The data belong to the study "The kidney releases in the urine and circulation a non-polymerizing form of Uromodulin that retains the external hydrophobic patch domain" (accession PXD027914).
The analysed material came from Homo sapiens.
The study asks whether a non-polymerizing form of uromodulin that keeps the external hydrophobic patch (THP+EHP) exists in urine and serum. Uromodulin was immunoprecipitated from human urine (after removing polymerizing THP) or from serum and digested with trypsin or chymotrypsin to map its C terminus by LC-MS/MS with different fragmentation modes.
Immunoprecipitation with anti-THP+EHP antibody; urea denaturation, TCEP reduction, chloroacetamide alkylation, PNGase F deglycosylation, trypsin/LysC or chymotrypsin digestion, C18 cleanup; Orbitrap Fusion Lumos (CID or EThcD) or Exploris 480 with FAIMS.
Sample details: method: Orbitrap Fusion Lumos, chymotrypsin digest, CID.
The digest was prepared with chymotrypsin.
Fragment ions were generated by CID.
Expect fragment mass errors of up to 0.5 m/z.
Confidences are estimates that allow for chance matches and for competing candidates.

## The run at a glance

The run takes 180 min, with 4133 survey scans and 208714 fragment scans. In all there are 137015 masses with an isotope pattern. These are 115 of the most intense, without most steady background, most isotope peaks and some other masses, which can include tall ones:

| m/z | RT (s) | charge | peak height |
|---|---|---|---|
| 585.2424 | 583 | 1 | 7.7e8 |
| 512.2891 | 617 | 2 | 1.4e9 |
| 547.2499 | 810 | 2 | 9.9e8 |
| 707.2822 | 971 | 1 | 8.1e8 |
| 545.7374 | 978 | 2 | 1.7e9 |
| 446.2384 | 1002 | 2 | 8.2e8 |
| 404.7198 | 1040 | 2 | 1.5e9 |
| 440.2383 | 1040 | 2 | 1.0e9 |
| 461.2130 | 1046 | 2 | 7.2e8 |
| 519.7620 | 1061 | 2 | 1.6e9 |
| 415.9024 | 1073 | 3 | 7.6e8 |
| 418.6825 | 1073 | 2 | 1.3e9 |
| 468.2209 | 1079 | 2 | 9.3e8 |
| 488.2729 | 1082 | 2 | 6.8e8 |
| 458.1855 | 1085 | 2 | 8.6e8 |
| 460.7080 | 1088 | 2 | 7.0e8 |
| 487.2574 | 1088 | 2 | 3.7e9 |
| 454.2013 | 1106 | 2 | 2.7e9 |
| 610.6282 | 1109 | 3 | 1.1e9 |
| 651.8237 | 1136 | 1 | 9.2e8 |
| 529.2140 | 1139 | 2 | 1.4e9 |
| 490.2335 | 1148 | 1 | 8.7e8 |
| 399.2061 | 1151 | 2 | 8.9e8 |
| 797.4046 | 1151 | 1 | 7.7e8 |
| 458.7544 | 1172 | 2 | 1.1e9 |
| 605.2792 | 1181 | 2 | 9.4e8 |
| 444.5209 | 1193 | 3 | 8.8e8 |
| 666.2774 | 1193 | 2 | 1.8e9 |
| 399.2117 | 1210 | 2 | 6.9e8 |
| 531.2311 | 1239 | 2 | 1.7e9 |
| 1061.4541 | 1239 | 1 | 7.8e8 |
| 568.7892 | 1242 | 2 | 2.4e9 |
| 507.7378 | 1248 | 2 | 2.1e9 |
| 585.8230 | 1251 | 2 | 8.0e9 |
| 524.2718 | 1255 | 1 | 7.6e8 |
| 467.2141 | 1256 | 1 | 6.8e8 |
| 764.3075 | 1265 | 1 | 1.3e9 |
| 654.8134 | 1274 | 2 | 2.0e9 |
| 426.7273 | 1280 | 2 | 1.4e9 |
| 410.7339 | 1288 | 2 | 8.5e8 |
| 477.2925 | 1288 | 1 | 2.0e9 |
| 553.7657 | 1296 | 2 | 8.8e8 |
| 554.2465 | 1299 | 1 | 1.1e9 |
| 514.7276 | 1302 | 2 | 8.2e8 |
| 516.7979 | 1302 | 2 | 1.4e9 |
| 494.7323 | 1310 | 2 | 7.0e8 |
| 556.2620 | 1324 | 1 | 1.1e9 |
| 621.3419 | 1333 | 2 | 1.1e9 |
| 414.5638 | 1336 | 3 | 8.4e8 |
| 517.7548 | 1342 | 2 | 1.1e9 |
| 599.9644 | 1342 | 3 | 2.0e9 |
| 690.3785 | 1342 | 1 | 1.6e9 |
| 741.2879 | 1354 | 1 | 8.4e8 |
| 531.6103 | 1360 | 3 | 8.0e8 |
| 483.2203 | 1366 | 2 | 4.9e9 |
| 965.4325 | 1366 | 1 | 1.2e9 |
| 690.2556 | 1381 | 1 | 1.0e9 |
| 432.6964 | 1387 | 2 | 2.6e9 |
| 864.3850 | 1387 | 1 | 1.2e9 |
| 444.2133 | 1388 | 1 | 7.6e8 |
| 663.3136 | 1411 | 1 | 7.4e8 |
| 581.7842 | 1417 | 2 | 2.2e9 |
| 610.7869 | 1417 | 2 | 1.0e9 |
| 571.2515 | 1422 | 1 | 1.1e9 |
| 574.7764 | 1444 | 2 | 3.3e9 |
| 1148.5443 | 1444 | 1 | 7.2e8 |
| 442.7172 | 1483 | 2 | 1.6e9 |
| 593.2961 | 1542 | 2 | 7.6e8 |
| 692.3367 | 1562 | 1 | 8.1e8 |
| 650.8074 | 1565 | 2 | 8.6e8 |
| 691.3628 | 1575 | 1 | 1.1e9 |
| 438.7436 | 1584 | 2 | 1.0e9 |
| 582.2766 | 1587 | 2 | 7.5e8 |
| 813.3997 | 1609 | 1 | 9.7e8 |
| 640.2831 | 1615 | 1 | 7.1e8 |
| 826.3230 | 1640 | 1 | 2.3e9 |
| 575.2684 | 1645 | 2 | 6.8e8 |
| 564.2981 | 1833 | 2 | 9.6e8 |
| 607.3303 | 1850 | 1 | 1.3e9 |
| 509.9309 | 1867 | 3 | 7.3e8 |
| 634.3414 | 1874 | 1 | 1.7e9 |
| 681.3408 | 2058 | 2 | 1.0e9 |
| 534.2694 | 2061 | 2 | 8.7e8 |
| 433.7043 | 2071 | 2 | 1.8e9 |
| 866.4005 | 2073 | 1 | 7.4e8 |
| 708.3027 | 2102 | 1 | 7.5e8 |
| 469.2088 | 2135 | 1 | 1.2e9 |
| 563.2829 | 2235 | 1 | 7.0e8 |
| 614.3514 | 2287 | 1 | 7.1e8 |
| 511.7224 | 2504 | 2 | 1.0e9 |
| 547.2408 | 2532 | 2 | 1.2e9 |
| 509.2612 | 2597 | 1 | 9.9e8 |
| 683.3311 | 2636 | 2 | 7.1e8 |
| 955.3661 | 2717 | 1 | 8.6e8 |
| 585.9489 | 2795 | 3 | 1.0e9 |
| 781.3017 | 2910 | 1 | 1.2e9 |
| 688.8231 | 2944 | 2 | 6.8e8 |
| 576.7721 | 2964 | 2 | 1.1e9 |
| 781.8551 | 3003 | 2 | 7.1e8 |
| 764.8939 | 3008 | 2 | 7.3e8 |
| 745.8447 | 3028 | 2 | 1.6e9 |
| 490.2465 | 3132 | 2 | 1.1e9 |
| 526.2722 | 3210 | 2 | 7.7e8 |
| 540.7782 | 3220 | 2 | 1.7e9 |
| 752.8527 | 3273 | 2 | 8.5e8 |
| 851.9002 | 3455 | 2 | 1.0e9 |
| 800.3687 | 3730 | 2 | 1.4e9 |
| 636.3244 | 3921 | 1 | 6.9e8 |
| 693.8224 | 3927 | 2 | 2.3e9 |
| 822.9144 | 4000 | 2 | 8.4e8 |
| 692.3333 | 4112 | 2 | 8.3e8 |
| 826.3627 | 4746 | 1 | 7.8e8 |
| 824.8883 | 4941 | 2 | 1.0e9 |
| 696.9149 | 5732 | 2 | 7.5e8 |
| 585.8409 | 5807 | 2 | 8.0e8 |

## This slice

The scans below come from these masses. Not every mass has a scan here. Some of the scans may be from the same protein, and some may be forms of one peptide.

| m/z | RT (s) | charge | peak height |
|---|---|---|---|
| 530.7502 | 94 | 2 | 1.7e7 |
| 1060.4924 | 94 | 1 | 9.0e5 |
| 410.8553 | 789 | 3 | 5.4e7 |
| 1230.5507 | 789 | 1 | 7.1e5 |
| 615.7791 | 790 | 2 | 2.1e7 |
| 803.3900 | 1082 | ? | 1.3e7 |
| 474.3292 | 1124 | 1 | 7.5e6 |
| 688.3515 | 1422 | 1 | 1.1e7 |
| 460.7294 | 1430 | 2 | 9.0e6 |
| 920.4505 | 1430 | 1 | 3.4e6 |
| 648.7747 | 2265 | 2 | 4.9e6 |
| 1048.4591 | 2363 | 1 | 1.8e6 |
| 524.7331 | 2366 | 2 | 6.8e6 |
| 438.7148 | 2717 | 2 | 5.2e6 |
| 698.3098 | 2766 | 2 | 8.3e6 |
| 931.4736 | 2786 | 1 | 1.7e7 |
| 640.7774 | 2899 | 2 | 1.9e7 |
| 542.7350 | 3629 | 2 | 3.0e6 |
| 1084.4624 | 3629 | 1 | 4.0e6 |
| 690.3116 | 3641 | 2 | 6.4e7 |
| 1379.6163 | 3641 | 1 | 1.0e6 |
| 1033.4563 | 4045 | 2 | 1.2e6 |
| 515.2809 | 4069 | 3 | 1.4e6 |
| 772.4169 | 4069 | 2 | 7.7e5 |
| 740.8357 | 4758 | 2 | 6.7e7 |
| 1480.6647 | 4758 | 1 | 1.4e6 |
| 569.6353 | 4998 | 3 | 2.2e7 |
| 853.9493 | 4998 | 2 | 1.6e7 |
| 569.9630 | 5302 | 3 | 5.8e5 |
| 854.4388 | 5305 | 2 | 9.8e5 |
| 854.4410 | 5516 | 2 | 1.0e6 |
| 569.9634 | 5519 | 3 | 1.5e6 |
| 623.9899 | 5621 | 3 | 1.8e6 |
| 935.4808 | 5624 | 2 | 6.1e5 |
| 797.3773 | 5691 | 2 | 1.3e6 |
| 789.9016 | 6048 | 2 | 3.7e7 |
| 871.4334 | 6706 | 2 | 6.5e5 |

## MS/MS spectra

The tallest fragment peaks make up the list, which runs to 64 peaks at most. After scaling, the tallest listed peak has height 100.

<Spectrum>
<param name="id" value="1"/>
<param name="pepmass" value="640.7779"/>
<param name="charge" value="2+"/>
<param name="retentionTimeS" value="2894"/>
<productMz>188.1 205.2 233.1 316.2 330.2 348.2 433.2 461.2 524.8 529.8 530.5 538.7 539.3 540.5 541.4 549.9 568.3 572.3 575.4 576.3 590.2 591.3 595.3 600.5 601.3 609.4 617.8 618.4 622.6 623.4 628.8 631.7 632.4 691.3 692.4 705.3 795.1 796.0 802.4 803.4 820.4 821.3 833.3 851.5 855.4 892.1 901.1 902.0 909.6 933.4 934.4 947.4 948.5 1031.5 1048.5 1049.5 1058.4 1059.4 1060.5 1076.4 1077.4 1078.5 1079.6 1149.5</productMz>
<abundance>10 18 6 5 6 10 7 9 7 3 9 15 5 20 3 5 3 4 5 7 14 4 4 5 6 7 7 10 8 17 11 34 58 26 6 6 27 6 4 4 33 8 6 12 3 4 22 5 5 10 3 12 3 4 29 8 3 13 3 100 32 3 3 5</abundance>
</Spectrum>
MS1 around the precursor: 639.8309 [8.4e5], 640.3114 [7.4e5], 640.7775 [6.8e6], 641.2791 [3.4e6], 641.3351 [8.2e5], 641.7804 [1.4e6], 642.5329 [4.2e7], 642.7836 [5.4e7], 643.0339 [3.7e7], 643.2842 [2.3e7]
Putative IDs:
#1 MTDLEDKNEW - confident, 99%
Identified fragments:
ion	m/z
y4	576.3
y5	691.3
y6	820.4
y7	933.4
y8	1048.5
y8++	524.8
y9	1149.5
y9++	575.4
b2	233.1
b3	348.2
b4	461.2
b5	590.2
b6	705.3
b7	833.3
b8	947.4
b9	1076.4
b9++	538.7
y1-NH3	188.1
y2-H2O	316.2
y6-H2O	802.4
y8-NH3	1031.5
b3-H2O	330.2
b5-H2O	572.3
b9-H2O	1058.4
b9-NH3	1059.4
a4	433.2
y1 or a2	205.2
p-H2O++	631.7
b5 isotope	591.3
y5 isotope	692.4
y6 isotope	821.3
y7 isotope	934.4
b8 isotope	948.5
y8 isotope	1049.5
b9-NH3 isotope	1060.5
b9 isotope	1077.4

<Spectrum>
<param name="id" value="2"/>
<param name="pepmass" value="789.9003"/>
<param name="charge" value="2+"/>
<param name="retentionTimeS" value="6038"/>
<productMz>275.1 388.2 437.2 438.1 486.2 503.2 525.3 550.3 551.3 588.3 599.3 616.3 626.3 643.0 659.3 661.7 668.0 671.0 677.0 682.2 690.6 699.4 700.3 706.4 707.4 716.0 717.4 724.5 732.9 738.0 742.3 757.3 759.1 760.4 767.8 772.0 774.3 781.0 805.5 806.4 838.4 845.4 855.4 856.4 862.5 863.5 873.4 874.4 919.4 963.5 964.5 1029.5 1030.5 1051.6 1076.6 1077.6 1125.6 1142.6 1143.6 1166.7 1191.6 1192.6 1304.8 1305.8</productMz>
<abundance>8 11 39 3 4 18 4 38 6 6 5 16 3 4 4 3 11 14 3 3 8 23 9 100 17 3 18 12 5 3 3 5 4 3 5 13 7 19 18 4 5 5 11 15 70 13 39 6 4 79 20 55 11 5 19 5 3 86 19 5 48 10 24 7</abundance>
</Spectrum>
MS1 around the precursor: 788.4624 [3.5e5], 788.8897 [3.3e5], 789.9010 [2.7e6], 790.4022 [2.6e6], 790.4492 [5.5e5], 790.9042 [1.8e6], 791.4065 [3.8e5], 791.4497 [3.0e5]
Putative IDs:
#1 NC[+57.0215]IDITGVRLPTGY - confident, 99%
Identified fragments:
ion	m/z
y4	437.2
y5	550.3
y6	706.4
y7	805.5
y8	862.5
y9	963.5
y10	1076.6
y11	1191.6
y12	1304.8
y13++	732.9
b2	275.1
b3	388.2
b4	503.2
b5	616.3
b6	717.4
b7	774.3
b8	873.4
b9	1029.5
b10	1142.6
b12++	671.0
b4-NH3	486.2
b5-NH3	599.3
b7-NH3	757.3
b8-H2O	855.4
b8-NH3	856.4
b10-NH3	1125.6
a5	588.3
b6-H2O or b13++	699.4
p-H2O++	781.0
y4 isotope	438.1
y5 isotope	551.3
y6 isotope	707.4
y7 isotope	806.4
y8 isotope	863.5
b8 isotope	874.4
y9 isotope	964.5
b9 isotope	1030.5
y10 isotope	1077.6
b10 isotope	1143.6
y11 isotope	1192.6
y12 isotope	1305.8

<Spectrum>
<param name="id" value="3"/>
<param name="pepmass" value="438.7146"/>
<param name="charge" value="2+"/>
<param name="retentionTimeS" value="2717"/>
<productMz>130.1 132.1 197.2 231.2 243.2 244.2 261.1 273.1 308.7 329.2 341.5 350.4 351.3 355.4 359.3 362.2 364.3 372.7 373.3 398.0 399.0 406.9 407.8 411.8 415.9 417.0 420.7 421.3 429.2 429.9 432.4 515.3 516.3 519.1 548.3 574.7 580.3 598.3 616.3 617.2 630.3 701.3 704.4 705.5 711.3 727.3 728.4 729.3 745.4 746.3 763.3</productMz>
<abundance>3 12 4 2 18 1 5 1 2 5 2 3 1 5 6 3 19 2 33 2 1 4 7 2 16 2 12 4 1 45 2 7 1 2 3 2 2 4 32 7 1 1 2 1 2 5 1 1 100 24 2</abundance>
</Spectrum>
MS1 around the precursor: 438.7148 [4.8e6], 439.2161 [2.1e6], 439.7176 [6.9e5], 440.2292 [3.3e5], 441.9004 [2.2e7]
Putative IDs:
#1 DGRWTEL - confident, 99%
Identified fragments:
ion	m/z
y1	132.1
y2	261.1
y3	362.2
y4	548.3
b3	329.2
b4	515.3
b5	616.3
b6	745.4
b6++	373.3
y2-H2O	243.2
b5-H2O	598.3
b6-H2O	727.3
b6-H2O++	364.3
p-H2O++	429.9
b4 isotope	516.3
b5 isotope	617.2
b6 isotope	746.3

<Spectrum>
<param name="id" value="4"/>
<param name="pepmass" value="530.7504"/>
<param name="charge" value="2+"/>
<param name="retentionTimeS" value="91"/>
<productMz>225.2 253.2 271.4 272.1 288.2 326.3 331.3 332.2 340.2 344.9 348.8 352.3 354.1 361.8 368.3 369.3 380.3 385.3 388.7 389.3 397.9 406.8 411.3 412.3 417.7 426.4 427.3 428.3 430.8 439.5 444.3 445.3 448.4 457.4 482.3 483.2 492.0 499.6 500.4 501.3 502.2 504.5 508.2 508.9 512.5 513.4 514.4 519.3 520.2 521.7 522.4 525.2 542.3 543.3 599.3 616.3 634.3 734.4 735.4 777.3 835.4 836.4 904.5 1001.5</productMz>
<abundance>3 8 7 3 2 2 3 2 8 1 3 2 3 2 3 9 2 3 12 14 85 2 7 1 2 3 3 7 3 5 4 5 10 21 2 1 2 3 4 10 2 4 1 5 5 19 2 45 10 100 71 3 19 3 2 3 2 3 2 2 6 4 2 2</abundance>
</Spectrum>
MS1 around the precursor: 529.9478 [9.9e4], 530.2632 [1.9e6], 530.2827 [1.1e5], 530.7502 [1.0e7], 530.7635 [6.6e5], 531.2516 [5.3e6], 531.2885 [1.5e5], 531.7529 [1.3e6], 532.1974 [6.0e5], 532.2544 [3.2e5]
Putative IDs:
#1 RNRDHDTF - confident, 99%
Identified fragments:
ion	m/z
y4	519.3
b3	427.3
b4	542.3
b5++	340.2
b6++	397.9
b7++	448.4
y4-H2O	501.3
y5-H2O	616.3
b2-H2O	253.2
b4-NH3	525.2
b6-H2O++	388.7
p-H2O++	521.7
y4-H2O isotope	502.2
y4 isotope	520.2
b4 isotope	543.3

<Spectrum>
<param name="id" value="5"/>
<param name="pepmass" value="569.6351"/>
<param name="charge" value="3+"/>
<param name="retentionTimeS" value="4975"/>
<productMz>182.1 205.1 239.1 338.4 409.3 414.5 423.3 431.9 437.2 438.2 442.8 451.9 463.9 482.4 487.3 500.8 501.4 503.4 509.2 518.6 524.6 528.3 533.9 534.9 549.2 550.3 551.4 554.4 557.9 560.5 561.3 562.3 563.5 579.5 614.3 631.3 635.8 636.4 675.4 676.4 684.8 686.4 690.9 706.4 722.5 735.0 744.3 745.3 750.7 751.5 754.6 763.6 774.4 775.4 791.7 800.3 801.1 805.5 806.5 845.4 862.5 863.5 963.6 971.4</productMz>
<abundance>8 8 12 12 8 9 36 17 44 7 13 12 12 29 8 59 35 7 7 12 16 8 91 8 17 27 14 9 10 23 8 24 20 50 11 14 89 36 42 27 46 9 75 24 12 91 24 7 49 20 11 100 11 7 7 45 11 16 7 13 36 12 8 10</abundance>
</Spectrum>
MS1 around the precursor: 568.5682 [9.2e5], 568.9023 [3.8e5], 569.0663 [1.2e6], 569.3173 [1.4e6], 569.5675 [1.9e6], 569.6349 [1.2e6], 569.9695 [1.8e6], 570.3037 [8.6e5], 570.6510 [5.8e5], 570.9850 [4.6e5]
Relative to scan 2, this peptide measures about 128.10 Da heavier. Shared peaks include that scan's y4, y5, y6, y7, y8 and y9. Moved by the same mass, divided by the ion's charge: scan 2's b4 to 631.3 (b5 here), b5 to 744.3 (b6 here), b6 to 845.4 (b7 here), b12++ to 735.0 (b13++ here).
Putative IDs:
#1 KNC[+57.0215]IDITGVRLPTGY - confident, 99%
Identified fragments:
ion	m/z
y1	182.1
y2	239.1
y4	437.2
y5	550.3
y6	706.4
y7	805.5
y8	862.5
y8++	431.9
y9	963.6
y9++	482.4
b5	631.3
b6	744.3
b7	845.4
b7++	423.3
b8++	451.9
b9++	501.4
b10++	579.5
b11++	635.8
b12++	684.8
b13++	735.0
b14++	763.6
b5-NH3	614.3
b8-H2O++	442.8
b12-H2O++	675.4
b14-H2O++	754.6
y4 isotope	438.2
b6 isotope	745.3
y7 isotope	806.5
y8 isotope	863.5

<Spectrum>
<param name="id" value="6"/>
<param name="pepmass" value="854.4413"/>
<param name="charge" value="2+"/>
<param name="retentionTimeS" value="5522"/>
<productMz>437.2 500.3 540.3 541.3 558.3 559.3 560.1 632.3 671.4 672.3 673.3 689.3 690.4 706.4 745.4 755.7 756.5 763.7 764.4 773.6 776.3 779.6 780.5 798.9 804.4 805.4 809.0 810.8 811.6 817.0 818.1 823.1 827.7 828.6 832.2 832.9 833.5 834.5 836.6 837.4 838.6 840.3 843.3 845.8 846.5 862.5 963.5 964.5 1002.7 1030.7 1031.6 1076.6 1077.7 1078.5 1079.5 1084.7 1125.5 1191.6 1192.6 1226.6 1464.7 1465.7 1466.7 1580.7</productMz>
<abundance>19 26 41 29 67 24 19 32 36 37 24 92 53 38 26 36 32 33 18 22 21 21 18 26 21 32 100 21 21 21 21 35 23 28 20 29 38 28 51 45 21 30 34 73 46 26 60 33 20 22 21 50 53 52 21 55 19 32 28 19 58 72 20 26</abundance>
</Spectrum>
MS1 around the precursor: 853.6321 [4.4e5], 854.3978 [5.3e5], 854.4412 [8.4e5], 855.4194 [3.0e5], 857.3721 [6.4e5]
Compared with scan 5, this peptide measures about 0.98 Da heavier. The peaks in common include scan 5's y4, y6, y7, y8 and y9.
Putative IDs:
#1 KN[+0.9840]C[+57.0215]IDITGVRLPTGY - fairly confident, 95%
Identified fragments:
ion	m/z
y4	437.2
y6	706.4
y7	805.4
y8	862.5
y9	963.5
y10	1076.6
y11	1191.6
y13	1464.7
b5	632.3
b6	745.4
b7	846.5
b4-NH3	500.3
p-H2O++	845.8
y9 isotope	964.5
y11 isotope	1192.6

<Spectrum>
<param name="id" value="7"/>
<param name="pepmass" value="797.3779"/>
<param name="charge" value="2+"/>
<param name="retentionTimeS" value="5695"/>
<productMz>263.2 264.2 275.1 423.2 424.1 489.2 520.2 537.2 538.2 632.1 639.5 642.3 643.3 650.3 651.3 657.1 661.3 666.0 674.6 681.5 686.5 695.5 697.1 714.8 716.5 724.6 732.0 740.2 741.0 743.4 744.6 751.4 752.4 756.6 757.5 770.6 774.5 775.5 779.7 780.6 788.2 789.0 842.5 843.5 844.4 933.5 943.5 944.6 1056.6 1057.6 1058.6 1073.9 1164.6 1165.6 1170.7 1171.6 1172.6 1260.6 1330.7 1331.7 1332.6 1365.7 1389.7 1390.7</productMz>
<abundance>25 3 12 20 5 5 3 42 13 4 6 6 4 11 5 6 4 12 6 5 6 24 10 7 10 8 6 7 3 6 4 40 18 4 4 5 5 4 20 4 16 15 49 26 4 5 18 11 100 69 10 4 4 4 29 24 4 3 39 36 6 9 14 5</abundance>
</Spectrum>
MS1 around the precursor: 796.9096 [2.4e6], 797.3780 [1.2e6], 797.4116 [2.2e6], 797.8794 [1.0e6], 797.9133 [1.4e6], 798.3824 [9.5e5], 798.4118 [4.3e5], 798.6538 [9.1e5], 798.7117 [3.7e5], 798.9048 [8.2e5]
Putative IDs:
#1 ETKNRWKNNC[+57.0215]PF - tentative, 45%
#2 LTVMTDLEDKNEW - doubtful, 10%
The fragments do not clearly separate these candidates.
Identified fragments for the leading candidate:
ion	m/z
y2	263.2
y3	423.2
y4	537.2
y5	651.3
b7	943.5
y4-NH3	520.2
p-H2O++	788.2
y3 isotope	424.1
y4 isotope	538.2
b7 isotope	944.6

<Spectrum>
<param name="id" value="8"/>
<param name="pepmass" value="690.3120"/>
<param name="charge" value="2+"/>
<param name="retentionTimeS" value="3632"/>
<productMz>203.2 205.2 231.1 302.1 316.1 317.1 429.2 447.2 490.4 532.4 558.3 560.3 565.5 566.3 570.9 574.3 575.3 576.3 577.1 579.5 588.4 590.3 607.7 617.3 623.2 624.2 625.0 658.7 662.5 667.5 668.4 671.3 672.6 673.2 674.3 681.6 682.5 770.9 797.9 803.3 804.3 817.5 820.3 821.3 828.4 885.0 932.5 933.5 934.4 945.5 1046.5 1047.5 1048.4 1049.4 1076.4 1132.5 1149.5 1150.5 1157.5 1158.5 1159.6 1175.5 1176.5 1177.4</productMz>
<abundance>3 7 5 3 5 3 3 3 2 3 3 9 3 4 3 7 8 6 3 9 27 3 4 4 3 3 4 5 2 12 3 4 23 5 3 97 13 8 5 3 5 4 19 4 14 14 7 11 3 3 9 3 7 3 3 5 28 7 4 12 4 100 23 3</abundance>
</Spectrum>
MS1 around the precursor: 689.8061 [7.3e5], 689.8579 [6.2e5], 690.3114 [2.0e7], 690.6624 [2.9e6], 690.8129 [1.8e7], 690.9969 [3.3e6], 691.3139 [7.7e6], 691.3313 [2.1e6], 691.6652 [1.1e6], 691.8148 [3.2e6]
Relative to scan 1, this peptide measures about 99.07 Da heavier. Recurring here: scan 1's y4, y6, y7, y8, y9 and y9++. Moved by the same mass: that scan's b3 to 447.2 (b4 here), b4 to 560.3 (b5 here), b6 to 804.3 (b7 here), b7 to 932.5 (b8 here), b8 to 1046.5 (b9 here).
Putative IDs:
#1 VMTDLEDKNEW - confident, 99%
Identified fragments:
ion	m/z
y1	205.2
y4	576.3
y6	820.3
y7	933.5
y8	1048.4
y9	1149.5
y9++	575.3
b2	231.1
b4	447.2
b5	560.3
b7	804.3
b8	932.5
b9	1046.5
b10	1175.5
b10++	588.4
y2-H2O	316.1
y4-H2O	558.3
y5-H2O	673.2
y6-NH3	803.3
y9-NH3	1132.5
b4-H2O	429.2
b6-H2O	671.3
b10-H2O	1157.5
b10-NH3	1158.5
a2	203.2
p-H2O++	681.6
y4 isotope	577.1
y6 isotope	821.3
y7 isotope	934.4
b9 isotope	1047.5
y8 isotope	1049.4
y9 isotope	1150.5
b10-NH3 isotope	1159.6
b10 isotope	1176.5

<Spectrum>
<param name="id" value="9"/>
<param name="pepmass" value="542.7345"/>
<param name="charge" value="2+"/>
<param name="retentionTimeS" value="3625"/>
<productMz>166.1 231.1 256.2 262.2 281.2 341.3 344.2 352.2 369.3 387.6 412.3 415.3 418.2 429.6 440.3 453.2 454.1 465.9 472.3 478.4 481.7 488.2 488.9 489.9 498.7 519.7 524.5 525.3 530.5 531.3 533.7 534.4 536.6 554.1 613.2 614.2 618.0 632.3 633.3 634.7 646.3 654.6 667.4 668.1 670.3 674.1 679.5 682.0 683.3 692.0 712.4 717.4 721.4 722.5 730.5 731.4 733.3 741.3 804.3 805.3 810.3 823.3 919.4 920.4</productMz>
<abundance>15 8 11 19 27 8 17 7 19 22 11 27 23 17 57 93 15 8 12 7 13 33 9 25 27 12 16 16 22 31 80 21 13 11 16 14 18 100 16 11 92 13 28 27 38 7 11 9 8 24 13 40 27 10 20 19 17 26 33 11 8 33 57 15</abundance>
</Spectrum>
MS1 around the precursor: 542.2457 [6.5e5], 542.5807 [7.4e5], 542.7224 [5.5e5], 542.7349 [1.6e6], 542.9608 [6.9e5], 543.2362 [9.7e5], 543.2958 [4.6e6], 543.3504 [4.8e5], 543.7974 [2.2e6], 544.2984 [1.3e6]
Putative IDs:
#1 TELAGC[+57.0215]TADF - confident, 99%
Identified fragments:
ion	m/z
y1	166.1
y2	281.2
y3	352.2
y4	453.2
y5	613.2
y6	670.3
y7	741.3
b2	231.1
b3	344.2
b4	415.3
b5	472.3
b6	632.3
b7	733.3
b8	804.3
b9	919.4
p-H2O++	533.7
y4 isotope	454.1
b6 isotope	633.3
b8 isotope	805.3
b9 isotope	920.4

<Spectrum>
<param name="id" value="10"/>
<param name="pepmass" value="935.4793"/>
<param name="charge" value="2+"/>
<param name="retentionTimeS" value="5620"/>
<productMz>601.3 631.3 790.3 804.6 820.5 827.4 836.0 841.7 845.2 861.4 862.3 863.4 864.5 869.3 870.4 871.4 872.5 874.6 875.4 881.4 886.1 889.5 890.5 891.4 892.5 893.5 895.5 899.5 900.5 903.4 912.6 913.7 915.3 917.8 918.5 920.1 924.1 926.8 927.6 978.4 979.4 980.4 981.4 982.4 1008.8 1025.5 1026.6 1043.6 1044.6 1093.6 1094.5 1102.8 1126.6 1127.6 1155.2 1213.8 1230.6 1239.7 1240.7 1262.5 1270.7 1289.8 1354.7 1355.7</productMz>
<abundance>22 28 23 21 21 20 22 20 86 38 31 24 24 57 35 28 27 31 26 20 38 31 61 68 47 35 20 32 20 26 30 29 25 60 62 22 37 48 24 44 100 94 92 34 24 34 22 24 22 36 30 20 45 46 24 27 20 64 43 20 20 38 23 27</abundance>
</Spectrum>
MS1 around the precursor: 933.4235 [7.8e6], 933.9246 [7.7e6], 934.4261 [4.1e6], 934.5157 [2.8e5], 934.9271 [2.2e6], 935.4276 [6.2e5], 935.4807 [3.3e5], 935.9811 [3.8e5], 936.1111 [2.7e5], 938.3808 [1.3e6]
Relative to scan 5, this peptide measures about 163.06 Da heavier. Recurring here: that scan's b5. Moved by the same mass: scan 5's y6 to 869.3 (y7 here), y8 to 1025.5 (y9 here), y9 to 1126.6 (y10 here).
Putative IDs:
#1 KNC[+57.0215]IDITGVRLPTGYY - fairly confident, 90%
Identified fragments:
ion	m/z
y7	869.3
y9	1025.5
y10	1126.6
y11	1239.7
y12	1354.7
b5	631.3
b11	1270.7
b7-H2O	827.4
p-H2O++	926.8
y7 isotope	870.4
y9 isotope	1026.6
y11 isotope	1240.7

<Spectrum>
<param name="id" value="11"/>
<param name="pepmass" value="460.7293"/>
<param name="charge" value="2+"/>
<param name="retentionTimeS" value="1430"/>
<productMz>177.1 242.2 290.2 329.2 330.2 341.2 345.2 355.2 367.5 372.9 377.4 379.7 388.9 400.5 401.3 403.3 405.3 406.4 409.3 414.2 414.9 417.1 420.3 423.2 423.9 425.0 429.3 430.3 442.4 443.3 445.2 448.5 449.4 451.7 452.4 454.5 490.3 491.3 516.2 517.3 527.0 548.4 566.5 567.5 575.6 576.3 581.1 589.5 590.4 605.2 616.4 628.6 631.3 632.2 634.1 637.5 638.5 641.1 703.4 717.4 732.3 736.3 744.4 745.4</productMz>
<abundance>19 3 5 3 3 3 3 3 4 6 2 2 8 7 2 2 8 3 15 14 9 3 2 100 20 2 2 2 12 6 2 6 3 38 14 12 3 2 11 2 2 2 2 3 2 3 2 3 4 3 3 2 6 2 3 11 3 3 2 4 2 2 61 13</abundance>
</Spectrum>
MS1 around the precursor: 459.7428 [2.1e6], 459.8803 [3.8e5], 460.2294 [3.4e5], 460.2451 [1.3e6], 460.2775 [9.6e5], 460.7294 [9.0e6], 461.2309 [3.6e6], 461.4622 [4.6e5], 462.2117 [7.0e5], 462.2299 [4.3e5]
Relative to scan 5, the neutral mass is about 786.44 Da lighter. Shared peaks include that scan's b5, b6 and b7++. Shifted by that mass: that scan's y9 to 177.1 (y2 here).
Putative IDs:
#1 KNC[+57.0215]IDITG - confident, 99%
Identified fragments:
ion	m/z
y2	177.1
y3	290.2
y4	405.3
b3	403.3
b4	516.2
b5	631.3
b6	744.4
b7++	423.2
p-H2O++	451.7
y4 isotope	406.4
b4 isotope	517.3
b5 isotope	632.2
b6 isotope	745.4

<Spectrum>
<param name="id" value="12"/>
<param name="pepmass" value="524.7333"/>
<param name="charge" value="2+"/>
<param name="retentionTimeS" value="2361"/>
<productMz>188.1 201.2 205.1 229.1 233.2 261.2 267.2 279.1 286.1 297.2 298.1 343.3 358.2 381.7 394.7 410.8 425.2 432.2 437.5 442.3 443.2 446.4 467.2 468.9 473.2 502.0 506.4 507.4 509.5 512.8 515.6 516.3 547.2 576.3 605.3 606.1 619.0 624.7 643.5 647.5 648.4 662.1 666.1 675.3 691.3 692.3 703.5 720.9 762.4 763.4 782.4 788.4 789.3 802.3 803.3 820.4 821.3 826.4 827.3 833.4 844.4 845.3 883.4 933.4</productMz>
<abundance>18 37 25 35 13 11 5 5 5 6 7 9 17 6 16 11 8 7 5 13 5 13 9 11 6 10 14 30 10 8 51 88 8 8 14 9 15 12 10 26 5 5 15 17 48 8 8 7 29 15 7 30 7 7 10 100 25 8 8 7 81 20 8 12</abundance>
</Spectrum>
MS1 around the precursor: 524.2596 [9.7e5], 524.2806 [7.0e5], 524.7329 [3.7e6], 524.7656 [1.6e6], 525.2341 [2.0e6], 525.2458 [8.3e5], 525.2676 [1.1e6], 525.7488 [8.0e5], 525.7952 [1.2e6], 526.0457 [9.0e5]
Against scan 1, the neutral mass is about 232.09 Da lighter. The peaks in common include that scan's y4, y5, y6 and y7. Moved by the same mass: scan 1's b4 to 229.1 (b2 here), b5 to 358.2 (b3 here), b6 to 473.2 (b4 here), b9 to 844.4 (b7 here).
Putative IDs:
#1 DLEDKNEW - confident, 99%
Identified fragments:
ion	m/z
y1	205.1
y4	576.3
y5	691.3
y6	820.4
y6++	410.8
y7	933.4
y7++	467.2
b2	229.1
b3	358.2
b4	473.2
b7	844.4
y1-NH3	188.1
y6-H2O	802.3
y6-NH3	803.3
b7-H2O	826.4
b7-NH3	827.3
a2	201.2
p-H2O++	515.6
y5 isotope	692.3
y6 isotope	821.3
b7 isotope	845.3

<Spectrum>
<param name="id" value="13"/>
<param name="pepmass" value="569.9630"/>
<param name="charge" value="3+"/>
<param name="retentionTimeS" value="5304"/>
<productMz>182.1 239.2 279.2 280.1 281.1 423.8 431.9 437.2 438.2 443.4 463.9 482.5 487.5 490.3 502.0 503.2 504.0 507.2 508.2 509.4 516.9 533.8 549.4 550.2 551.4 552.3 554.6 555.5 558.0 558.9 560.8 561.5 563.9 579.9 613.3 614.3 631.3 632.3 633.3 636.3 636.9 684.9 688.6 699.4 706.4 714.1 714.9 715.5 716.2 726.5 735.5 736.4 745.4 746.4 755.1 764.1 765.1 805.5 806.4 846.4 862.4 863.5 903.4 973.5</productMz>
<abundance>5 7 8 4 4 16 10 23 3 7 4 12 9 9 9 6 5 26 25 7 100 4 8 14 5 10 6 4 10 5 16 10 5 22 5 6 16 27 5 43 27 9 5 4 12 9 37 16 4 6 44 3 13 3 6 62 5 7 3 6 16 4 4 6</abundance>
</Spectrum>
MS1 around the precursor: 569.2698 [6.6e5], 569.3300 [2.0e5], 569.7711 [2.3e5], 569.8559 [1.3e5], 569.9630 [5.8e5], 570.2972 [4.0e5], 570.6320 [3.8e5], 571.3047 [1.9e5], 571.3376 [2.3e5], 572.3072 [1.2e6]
The same neutral mass as scan 6, at another charge, but 4 min earlier. The peaks in common include scan 6's b5, b6, b7, y4, y6, y7 and y8.
Putative IDs:
#1 KN[+0.9840]C[+57.0215]IDITGVRLPTGY - fairly confident, 90%
Identified fragments:
ion	m/z
y1	182.1
y2	239.2
y4	437.2
y5	550.2
y6	706.4
y7	805.5
y8	862.4
y8++	431.9
y9++	482.5
b5	632.3
b6	745.4
b7	846.4
b7++	423.8
b8	903.4
b9++	502.0
b10++	579.9
b11++	636.3
b12++	684.9
b13++	735.5
b14++	764.1
b5-H2O	614.3
y4 isotope	438.2
b5 isotope	633.3
b6 isotope	746.4
y7 isotope	806.4
y8 isotope	863.5

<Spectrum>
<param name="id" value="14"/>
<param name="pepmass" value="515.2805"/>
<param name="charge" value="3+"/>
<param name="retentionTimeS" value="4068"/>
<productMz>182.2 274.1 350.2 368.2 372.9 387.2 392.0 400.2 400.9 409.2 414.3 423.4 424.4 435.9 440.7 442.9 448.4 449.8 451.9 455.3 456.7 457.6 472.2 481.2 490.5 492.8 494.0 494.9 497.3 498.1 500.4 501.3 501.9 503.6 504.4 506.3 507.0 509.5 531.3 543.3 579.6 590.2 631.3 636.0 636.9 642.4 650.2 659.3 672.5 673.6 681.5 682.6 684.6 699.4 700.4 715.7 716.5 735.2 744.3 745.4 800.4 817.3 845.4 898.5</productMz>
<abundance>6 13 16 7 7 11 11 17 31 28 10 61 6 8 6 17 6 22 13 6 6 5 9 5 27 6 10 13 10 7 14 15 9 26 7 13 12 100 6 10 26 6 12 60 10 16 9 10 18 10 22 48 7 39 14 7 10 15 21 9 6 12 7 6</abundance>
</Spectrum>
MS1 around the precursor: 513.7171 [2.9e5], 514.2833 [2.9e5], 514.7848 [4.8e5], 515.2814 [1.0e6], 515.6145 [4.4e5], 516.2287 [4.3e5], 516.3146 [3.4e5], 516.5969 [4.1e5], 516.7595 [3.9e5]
Compared with scan 5, this peptide measures about 163.06 Da lighter. Shared peaks include that scan's b7, b7++, b8++, b9++, b10++, b11++, b12++ and b13++. Shifted by that mass: scan 5's y4 to 274.1 (y3 here), y5 to 387.2 (y4 here), y6 to 543.3 (y5 here), y7 to 642.4 (y6 here), y8 to 699.4 (y7 here).
Putative IDs:
#1 KNC[+57.0215]IDITGVRLPTG - confident, 99%
Identified fragments:
ion	m/z
y3	274.1
y4	387.2
y5	543.3
y6	642.4
y7	699.4
y7++	350.2
y8	800.4
y8++	400.9
b5	631.3
b6	744.3
b6++	372.9
b7	845.4
b7++	423.4
b8++	451.9
b9++	501.3
b10++	579.6
b11++	636.0
b12++	684.6
b13++	735.2
b13+++	490.5
y9-H2O++	448.4
b7-H2O++	414.3
b8-H2O++	442.9
p-H2O+++	509.5
y7 isotope	700.4
b6 isotope	745.4

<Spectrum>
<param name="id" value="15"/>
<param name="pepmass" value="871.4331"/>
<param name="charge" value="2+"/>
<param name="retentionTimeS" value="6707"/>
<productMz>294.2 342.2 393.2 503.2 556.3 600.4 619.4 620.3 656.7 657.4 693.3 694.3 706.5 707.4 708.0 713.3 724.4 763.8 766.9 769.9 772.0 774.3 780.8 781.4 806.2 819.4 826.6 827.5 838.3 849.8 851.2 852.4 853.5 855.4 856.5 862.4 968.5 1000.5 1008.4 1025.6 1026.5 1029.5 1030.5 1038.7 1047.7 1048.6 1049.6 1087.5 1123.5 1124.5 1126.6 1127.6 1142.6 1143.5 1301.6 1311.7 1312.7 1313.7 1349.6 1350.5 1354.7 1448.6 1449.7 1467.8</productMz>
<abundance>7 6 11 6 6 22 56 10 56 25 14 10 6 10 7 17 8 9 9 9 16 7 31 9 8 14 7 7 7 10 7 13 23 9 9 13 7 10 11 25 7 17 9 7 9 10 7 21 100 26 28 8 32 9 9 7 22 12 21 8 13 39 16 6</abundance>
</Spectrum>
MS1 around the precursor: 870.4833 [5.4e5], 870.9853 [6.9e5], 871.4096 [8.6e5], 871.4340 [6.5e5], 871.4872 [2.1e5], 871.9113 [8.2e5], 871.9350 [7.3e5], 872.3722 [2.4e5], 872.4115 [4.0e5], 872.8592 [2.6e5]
Against scan 10, this peptide measures about 128.09 Da lighter. The peaks in common include scan 10's y9, y10 and y12. Shifted by that mass: that scan's b11 to 1142.6 (b10 here).
Putative IDs:
#1 NC[+57.0215]IDITGVRLPTGYY - confident, 99%
Identified fragments:
ion	m/z
y5	600.4
y6	713.3
y8	968.5
y9	1025.6
y10	1126.6
y12	1354.7
y13	1467.8
b7	774.3
b9	1029.5
b10	1142.6
b14++	780.8
y7-NH3	852.4
b8-H2O	855.4
a12	1312.7
p-H2O++	862.4
y9 isotope	1026.5
b9 isotope	1030.5
y10 isotope	1127.6
b10 isotope	1143.5

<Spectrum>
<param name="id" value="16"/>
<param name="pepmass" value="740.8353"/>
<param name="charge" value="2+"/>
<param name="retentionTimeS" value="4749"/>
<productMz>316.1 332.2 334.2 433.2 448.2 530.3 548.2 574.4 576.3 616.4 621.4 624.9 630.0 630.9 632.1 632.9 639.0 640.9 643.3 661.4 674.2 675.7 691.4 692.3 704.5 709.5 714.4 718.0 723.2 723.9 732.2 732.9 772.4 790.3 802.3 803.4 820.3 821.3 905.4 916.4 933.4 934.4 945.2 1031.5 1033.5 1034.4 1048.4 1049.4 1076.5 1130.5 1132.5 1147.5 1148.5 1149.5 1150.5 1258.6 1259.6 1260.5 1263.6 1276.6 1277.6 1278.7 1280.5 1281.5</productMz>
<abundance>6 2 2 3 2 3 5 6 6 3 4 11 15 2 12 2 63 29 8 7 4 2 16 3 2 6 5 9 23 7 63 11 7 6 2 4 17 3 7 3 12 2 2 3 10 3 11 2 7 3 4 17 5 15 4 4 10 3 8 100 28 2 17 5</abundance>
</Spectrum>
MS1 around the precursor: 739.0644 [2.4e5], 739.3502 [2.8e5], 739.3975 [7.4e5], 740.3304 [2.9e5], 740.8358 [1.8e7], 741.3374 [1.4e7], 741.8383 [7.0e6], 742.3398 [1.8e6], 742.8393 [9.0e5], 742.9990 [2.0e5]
Compared with scan 8, the neutral mass is about 101.05 Da heavier. The peaks in common include that scan's y4, y6, y7, y8 and y9. Shifted by that mass: that scan's b2 to 332.2 (b3 here), b4 to 548.2 (b5 here), b5 to 661.4 (b6 here), b7 to 905.4 (b8 here), b8 to 1033.5 (b9 here).
Putative IDs:
#1 TVMTDLEDKNEW - confident, 99%
Identified fragments:
ion	m/z
y2	334.2
y3	448.2
y4	576.3
y5	691.4
y6	820.3
y7	933.4
y8	1048.4
y9	1149.5
y10	1280.5
y10++	640.9
b3	332.2
b4	433.2
b5	548.2
b6	661.4
b7	790.3
b8	905.4
b9	1033.5
b10	1147.5
b11	1276.6
b11++	639.0
y2-H2O	316.1
y5-NH3	674.2
y6-H2O	802.3
y6-NH3	803.4
y7-NH3	916.4
y8-NH3	1031.5
y9-NH3	1132.5
y10-NH3	1263.6
b5-H2O	530.3
b6-H2O	643.3
b7-H2O	772.4
b10-NH3	1130.5
b11-H2O	1258.6
b11-NH3	1259.6
b11-H2O++	630.0
p-H2O++	732.2
y5 isotope	692.3
y6 isotope	821.3
y7 isotope	934.4
b9 isotope	1034.4
y8 isotope	1049.4
b10 isotope	1148.5
y9 isotope	1150.5
b11-NH3 isotope	1260.5
b11 isotope	1277.6
y10 isotope	1281.5

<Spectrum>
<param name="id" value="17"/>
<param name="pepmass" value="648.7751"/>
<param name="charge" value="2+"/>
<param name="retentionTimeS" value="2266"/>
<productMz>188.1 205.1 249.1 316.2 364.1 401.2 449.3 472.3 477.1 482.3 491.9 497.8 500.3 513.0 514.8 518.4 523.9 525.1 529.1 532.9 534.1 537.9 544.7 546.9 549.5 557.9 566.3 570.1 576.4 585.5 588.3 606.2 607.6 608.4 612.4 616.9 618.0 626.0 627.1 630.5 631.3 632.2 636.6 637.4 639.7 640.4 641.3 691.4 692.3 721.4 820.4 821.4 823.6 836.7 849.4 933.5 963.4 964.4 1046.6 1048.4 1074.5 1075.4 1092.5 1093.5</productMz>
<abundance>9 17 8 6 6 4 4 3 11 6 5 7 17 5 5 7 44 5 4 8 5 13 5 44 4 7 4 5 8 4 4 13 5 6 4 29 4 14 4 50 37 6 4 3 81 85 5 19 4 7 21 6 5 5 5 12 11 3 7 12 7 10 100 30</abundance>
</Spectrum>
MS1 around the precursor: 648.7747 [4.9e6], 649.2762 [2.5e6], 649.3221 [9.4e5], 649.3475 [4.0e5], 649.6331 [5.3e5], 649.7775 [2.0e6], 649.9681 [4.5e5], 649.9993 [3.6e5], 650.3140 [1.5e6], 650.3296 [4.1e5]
Against scan 1, the neutral mass is about 15.99 Da heavier. Recurring here: that scan's y4, y5, y6, y7 and y8. Moved by the same mass: scan 1's b2 to 249.1, b3 to 364.1, b4 to 477.1, b5 to 606.2, b6 to 721.4.
Putative IDs:
#1 M[+15.9949]TDLEDKNEW - confident, 99%
Identified fragments:
ion	m/z
y1	205.1
y4	576.4
y5	691.4
y6	820.4
y7	933.5
y8	1048.4
b2	249.1
b3	364.1
b4	477.1
b5	606.2
b6	721.4
b7	849.4
b8	963.4
b9	1092.5
b9++	546.9
y1-NH3	188.1
y2-H2O	316.2
b5-H2O	588.3
b9-H2O	1074.5
b9-NH3	1075.4
b9-H2O++	537.9
a4	449.3
p-H2O++	639.7
y5 isotope	692.3
b8 isotope	964.4
b9 isotope	1093.5

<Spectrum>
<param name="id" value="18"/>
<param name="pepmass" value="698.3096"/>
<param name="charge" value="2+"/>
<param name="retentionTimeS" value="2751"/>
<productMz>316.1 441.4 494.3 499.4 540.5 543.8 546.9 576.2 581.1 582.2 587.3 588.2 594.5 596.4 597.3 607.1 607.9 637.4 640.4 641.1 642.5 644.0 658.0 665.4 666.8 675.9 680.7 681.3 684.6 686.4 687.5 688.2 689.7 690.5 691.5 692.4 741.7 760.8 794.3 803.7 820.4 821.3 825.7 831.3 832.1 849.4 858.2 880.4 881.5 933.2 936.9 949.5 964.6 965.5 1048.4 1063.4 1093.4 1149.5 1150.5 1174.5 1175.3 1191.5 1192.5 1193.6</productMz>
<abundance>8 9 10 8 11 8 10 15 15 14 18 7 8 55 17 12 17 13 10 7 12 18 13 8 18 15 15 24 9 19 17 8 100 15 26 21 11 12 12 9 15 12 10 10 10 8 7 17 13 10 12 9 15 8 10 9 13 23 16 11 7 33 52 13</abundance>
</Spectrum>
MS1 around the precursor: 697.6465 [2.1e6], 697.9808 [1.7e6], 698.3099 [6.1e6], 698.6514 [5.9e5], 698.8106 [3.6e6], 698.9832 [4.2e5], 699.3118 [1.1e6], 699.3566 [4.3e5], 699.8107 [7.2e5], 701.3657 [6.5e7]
Relative to scan 8, the neutral mass is about 16.00 Da heavier. Recurring here: that scan's y8 and y9. Moved by the same mass, divided by the ion's charge: scan 8's b10 to 1191.5, b10++ to 596.4.
Putative IDs:
#1 VM[+15.9949]TDLEDKNEW - confident, 99%
Identified fragments:
ion	m/z
y8	1048.4
y9	1149.5
b10	1191.5
b10++	596.4
b10-NH3	1174.5
y4 or b5	576.2
y6 or b7	820.4
p-H2O++	689.7
y9 isotope	1150.5

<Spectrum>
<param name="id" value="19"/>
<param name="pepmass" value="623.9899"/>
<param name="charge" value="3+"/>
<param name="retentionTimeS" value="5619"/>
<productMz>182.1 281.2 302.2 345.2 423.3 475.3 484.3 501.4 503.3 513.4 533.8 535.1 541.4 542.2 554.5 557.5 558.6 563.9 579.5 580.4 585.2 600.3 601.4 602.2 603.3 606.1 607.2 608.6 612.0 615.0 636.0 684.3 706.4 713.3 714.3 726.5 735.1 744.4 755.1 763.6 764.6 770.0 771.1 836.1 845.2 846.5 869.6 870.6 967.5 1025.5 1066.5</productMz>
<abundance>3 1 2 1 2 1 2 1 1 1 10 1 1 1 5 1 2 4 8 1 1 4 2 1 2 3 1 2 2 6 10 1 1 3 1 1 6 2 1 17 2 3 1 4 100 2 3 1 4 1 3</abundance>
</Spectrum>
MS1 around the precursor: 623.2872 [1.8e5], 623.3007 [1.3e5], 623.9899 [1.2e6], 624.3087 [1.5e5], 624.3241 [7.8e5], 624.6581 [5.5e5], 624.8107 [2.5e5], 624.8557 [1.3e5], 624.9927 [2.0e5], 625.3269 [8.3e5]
Relative to scan 15, this peptide measures about 128.10 Da heavier. Shared peaks include that scan's y5 and y6. Moved by the same mass, divided by the ion's charge: that scan's b14++ to 845.2 (b15++ here).
Putative IDs:
#1 KNC[+57.0215]IDITGVRLPTGYY - confident, 99%
Identified fragments:
ion	m/z
y1	182.1
y5	600.3
y6	713.3
y7	869.6
b10++	579.5
b11++	636.0
b13++	735.1
b14++	763.6
b15++	845.2
b15-H2O++	836.1
a5	603.3
y5 isotope	601.4
y6 isotope	714.3
y7 isotope	870.6

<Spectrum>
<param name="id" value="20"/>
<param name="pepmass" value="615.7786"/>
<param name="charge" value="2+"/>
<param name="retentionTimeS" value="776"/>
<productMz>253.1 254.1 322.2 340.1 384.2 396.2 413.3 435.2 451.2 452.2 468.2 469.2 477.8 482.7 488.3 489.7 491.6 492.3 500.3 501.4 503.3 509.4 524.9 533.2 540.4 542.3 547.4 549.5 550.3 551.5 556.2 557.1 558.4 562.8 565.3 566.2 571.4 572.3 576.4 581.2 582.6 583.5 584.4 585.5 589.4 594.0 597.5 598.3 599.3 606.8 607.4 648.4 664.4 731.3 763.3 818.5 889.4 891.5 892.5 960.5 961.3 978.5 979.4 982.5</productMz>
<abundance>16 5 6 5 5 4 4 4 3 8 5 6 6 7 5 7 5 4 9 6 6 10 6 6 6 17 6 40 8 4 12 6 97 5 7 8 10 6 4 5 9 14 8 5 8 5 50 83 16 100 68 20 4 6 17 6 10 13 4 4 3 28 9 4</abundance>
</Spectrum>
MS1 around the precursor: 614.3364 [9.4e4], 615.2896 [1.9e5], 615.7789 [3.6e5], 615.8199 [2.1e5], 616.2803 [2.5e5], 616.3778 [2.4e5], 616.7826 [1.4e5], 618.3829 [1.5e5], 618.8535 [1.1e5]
Putative IDs:
#1 DHSKDGRWTE - confident, 99%
Identified fragments:
ion	m/z
y3	435.2
y5	648.4
y6	763.3
y7	891.5
y8	978.5
y8++	489.7
y9++	558.4
b2	253.1
b3	340.1
b4	468.2
b8	982.5
b9++	542.3
y8-H2O	960.5
y9-H2O++	549.5
b3-H2O	322.2
b4-NH3	451.2
b5-H2O	565.3
b5-NH3	566.2
p-H2O++	606.8
y7 isotope	892.5
y8 isotope	979.4

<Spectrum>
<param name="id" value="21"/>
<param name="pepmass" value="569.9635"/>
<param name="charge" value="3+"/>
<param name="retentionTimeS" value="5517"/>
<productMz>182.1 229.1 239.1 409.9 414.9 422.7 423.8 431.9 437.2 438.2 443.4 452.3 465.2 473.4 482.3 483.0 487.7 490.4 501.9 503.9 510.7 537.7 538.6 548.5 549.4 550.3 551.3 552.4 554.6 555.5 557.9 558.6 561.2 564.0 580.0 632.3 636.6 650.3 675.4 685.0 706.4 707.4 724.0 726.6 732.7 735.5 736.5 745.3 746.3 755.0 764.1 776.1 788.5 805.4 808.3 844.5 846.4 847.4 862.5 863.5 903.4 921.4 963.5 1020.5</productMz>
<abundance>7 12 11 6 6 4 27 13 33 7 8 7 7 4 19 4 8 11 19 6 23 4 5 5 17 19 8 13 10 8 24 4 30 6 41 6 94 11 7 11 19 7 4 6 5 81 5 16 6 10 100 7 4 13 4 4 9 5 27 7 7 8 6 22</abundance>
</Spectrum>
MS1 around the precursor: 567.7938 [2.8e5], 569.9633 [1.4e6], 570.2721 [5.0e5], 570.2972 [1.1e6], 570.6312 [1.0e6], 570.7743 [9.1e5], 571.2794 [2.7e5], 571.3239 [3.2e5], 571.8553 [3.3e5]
The same neutral mass as scan 6, in a different charge state and at about the same time. The peaks in common include that scan's b5, b6, b7, y4, y6, y7, y8 and y9.
Putative IDs:
#1 KN[+0.9840]C[+57.0215]IDITGVRLPTGY - confident, 98%
Identified fragments:
ion	m/z
y1	182.1
y2	239.1
y4	437.2
y5	550.3
y6	706.4
y7	805.4
y8	862.5
y8++	431.9
y9	963.5
y9++	482.3
b5	632.3
b6	745.3
b7	846.4
b7++	423.8
b8	903.4
b8++	452.3
b9++	501.9
b10++	580.0
b11++	636.6
b12++	685.0
b13++	735.5
b14++	764.1
y7-NH3	788.5
y8-H2O++	422.7
b8-H2O++	443.4
b14-H2O++	755.0
y4 isotope	438.2
y5 isotope	551.3
y6 isotope	707.4
b6 isotope	746.3
b7 isotope	847.4
y8 isotope	863.5

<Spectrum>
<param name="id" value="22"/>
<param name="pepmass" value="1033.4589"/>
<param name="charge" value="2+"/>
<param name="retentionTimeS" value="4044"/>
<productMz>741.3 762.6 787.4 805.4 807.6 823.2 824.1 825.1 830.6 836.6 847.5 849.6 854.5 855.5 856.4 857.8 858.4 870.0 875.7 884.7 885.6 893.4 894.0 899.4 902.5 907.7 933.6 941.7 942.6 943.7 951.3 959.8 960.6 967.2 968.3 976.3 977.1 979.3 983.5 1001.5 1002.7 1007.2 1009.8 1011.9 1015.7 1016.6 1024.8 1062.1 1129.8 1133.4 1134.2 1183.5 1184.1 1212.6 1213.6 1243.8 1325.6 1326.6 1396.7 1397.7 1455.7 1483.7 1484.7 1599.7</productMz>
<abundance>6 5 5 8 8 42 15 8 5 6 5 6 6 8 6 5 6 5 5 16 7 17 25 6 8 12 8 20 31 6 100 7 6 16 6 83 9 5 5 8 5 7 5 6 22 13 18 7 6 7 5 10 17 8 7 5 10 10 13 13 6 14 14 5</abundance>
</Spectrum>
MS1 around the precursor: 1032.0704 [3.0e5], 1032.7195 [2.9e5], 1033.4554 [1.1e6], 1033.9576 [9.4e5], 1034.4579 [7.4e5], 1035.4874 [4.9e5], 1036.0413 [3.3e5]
Relative to scan 20, this peptide measures about 835.36 Da heavier. Moved by the same mass, divided by the ion's charge: scan 20's y5 to 1483.7 (y13 here), y8++ to 907.7 (y16++ here), y9++ to 976.3 (y17++ here).
Putative IDs:
#1 DHSKDGRWTELAGC[+57.0215]TADF - confident, 99%
Identified fragments:
ion	m/z
y7	741.3
y8	854.5
y9	983.5
y13	1483.7
y16++	907.7
y17++	976.3
b10	1212.6
b11	1325.6
b12	1396.7
b16++	893.4
b17++	951.3
y17-H2O++	967.2
p-H2O++	1024.8
b10 isotope	1213.6
b11 isotope	1326.6
b12 isotope	1397.7
y13 isotope	1484.7

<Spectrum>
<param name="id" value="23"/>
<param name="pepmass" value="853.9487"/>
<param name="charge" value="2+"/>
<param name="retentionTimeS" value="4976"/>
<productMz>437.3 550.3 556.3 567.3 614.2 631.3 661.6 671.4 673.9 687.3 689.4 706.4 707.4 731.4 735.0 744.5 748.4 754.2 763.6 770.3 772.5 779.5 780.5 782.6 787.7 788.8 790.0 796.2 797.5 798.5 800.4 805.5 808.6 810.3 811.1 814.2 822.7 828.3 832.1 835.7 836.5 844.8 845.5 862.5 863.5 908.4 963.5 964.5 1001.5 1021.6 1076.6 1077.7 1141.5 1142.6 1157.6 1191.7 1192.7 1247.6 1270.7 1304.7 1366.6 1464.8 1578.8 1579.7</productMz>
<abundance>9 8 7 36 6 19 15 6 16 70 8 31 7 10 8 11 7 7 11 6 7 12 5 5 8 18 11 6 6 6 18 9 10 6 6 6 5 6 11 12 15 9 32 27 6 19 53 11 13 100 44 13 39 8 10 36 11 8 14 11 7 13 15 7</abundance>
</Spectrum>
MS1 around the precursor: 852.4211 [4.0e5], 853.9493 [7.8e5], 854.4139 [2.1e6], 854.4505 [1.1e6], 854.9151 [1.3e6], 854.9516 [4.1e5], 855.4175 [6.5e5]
The same neutral mass as scan 5, in a different charge state and at about the same time. Shared peaks include that scan's b13++, b14++, y4, y5, y6, y7, y8 and y9.
Putative IDs:
#1 KNC[+57.0215]IDITGVRLPTGY - confident, 99%
Identified fragments:
ion	m/z
y4	437.3
y5	550.3
y6	706.4
y7	805.5
y8	862.5
y9	963.5
y10	1076.6
y11	1191.7
y12	1304.7
y13	1464.8
y14	1578.8
b5	631.3
b6	744.5
b9	1001.5
b10	1157.6
b11	1270.7
b13++	735.0
b14++	763.6
y6-NH3	689.4
b5-NH3	614.2
b7-NH3	828.3
p-H2O++	844.8
y6 isotope	707.4
y8 isotope	863.5
y9 isotope	964.5
y10 isotope	1077.7
y11 isotope	1192.7
y14 isotope	1579.7

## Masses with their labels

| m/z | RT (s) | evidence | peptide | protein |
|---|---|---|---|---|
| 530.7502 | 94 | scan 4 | RNRDHDTF | LMAN2 |
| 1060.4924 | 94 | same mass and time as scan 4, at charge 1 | RNRDHDTF | LMAN2 |
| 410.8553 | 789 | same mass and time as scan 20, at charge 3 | DHSKDGRWTE | LMAN2 |
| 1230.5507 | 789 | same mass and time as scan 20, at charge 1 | DHSKDGRWTE | LMAN2 |
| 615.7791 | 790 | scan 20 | DHSKDGRWTE | LMAN2 |
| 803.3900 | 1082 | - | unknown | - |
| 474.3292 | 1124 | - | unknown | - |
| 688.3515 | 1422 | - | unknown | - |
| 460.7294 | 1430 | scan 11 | KNC[+57.0215]IDITG | LMAN2 |
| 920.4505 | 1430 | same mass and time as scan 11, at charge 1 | KNC[+57.0215]IDITG | LMAN2 |
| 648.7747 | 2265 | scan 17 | M[+15.9949]TDLEDKNEW | LMAN2 |
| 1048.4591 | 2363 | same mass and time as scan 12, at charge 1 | DLEDKNEW | LMAN2 |
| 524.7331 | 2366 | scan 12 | DLEDKNEW | LMAN2 |
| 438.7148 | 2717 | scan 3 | DGRWTEL | LMAN2 |
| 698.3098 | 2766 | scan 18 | VM[+15.9949]TDLEDKNEW | LMAN2 |
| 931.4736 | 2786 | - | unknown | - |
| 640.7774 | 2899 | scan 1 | MTDLEDKNEW | LMAN2 |
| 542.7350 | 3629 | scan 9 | TELAGC[+57.0215]TADF | LMAN2 |
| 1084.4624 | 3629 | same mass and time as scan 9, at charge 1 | TELAGC[+57.0215]TADF | LMAN2 |
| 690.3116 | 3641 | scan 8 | VMTDLEDKNEW | LMAN2 |
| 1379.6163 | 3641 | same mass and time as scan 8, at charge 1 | VMTDLEDKNEW | LMAN2 |
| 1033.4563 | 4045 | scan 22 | DHSKDGRWTELAGC[+57.0215]TADF | LMAN2 |
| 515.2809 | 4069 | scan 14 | KNC[+57.0215]IDITGVRLPTG | LMAN2 |
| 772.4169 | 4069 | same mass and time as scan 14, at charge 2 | KNC[+57.0215]IDITGVRLPTG | LMAN2 |
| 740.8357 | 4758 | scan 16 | TVMTDLEDKNEW | LMAN2 |
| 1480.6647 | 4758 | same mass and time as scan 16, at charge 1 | TVMTDLEDKNEW | LMAN2 |
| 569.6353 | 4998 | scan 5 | KNC[+57.0215]IDITGVRLPTGY | LMAN2 |
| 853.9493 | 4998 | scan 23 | KNC[+57.0215]IDITGVRLPTGY | LMAN2 |
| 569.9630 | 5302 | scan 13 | KN[+0.9840]C[+57.0215]IDITGVRLPTGY | LMAN2 |
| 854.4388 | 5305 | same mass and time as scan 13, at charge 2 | KN[+0.9840]C[+57.0215]IDITGVRLPTGY | LMAN2 |
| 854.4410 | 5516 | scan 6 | KN[+0.9840]C[+57.0215]IDITGVRLPTGY | LMAN2 |
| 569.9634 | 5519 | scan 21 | KN[+0.9840]C[+57.0215]IDITGVRLPTGY | LMAN2 |
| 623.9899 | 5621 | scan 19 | KNC[+57.0215]IDITGVRLPTGYY | LMAN2 |
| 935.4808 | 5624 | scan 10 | KNC[+57.0215]IDITGVRLPTGYY | LMAN2 |
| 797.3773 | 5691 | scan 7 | ETKNRWKNNC[+57.0215]PF (only a guess) | - |
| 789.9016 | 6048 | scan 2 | NC[+57.0215]IDITGVRLPTGY | LMAN2 |
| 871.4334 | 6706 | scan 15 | NC[+57.0215]IDITGVRLPTGYY | LMAN2 |

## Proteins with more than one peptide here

- Scans 1, 2, 3, 4, 5, 6, 8, 9, 10, 11, 12, 13, 14, 15, 16, 17, 18, 19, 20, 21, 22 and 23: 15 peptides of Vesicular integral-membrane protein VIP36 (LMAN2, Q12907). These scans cover residues 189-214 and 225-252 of its 356 residues.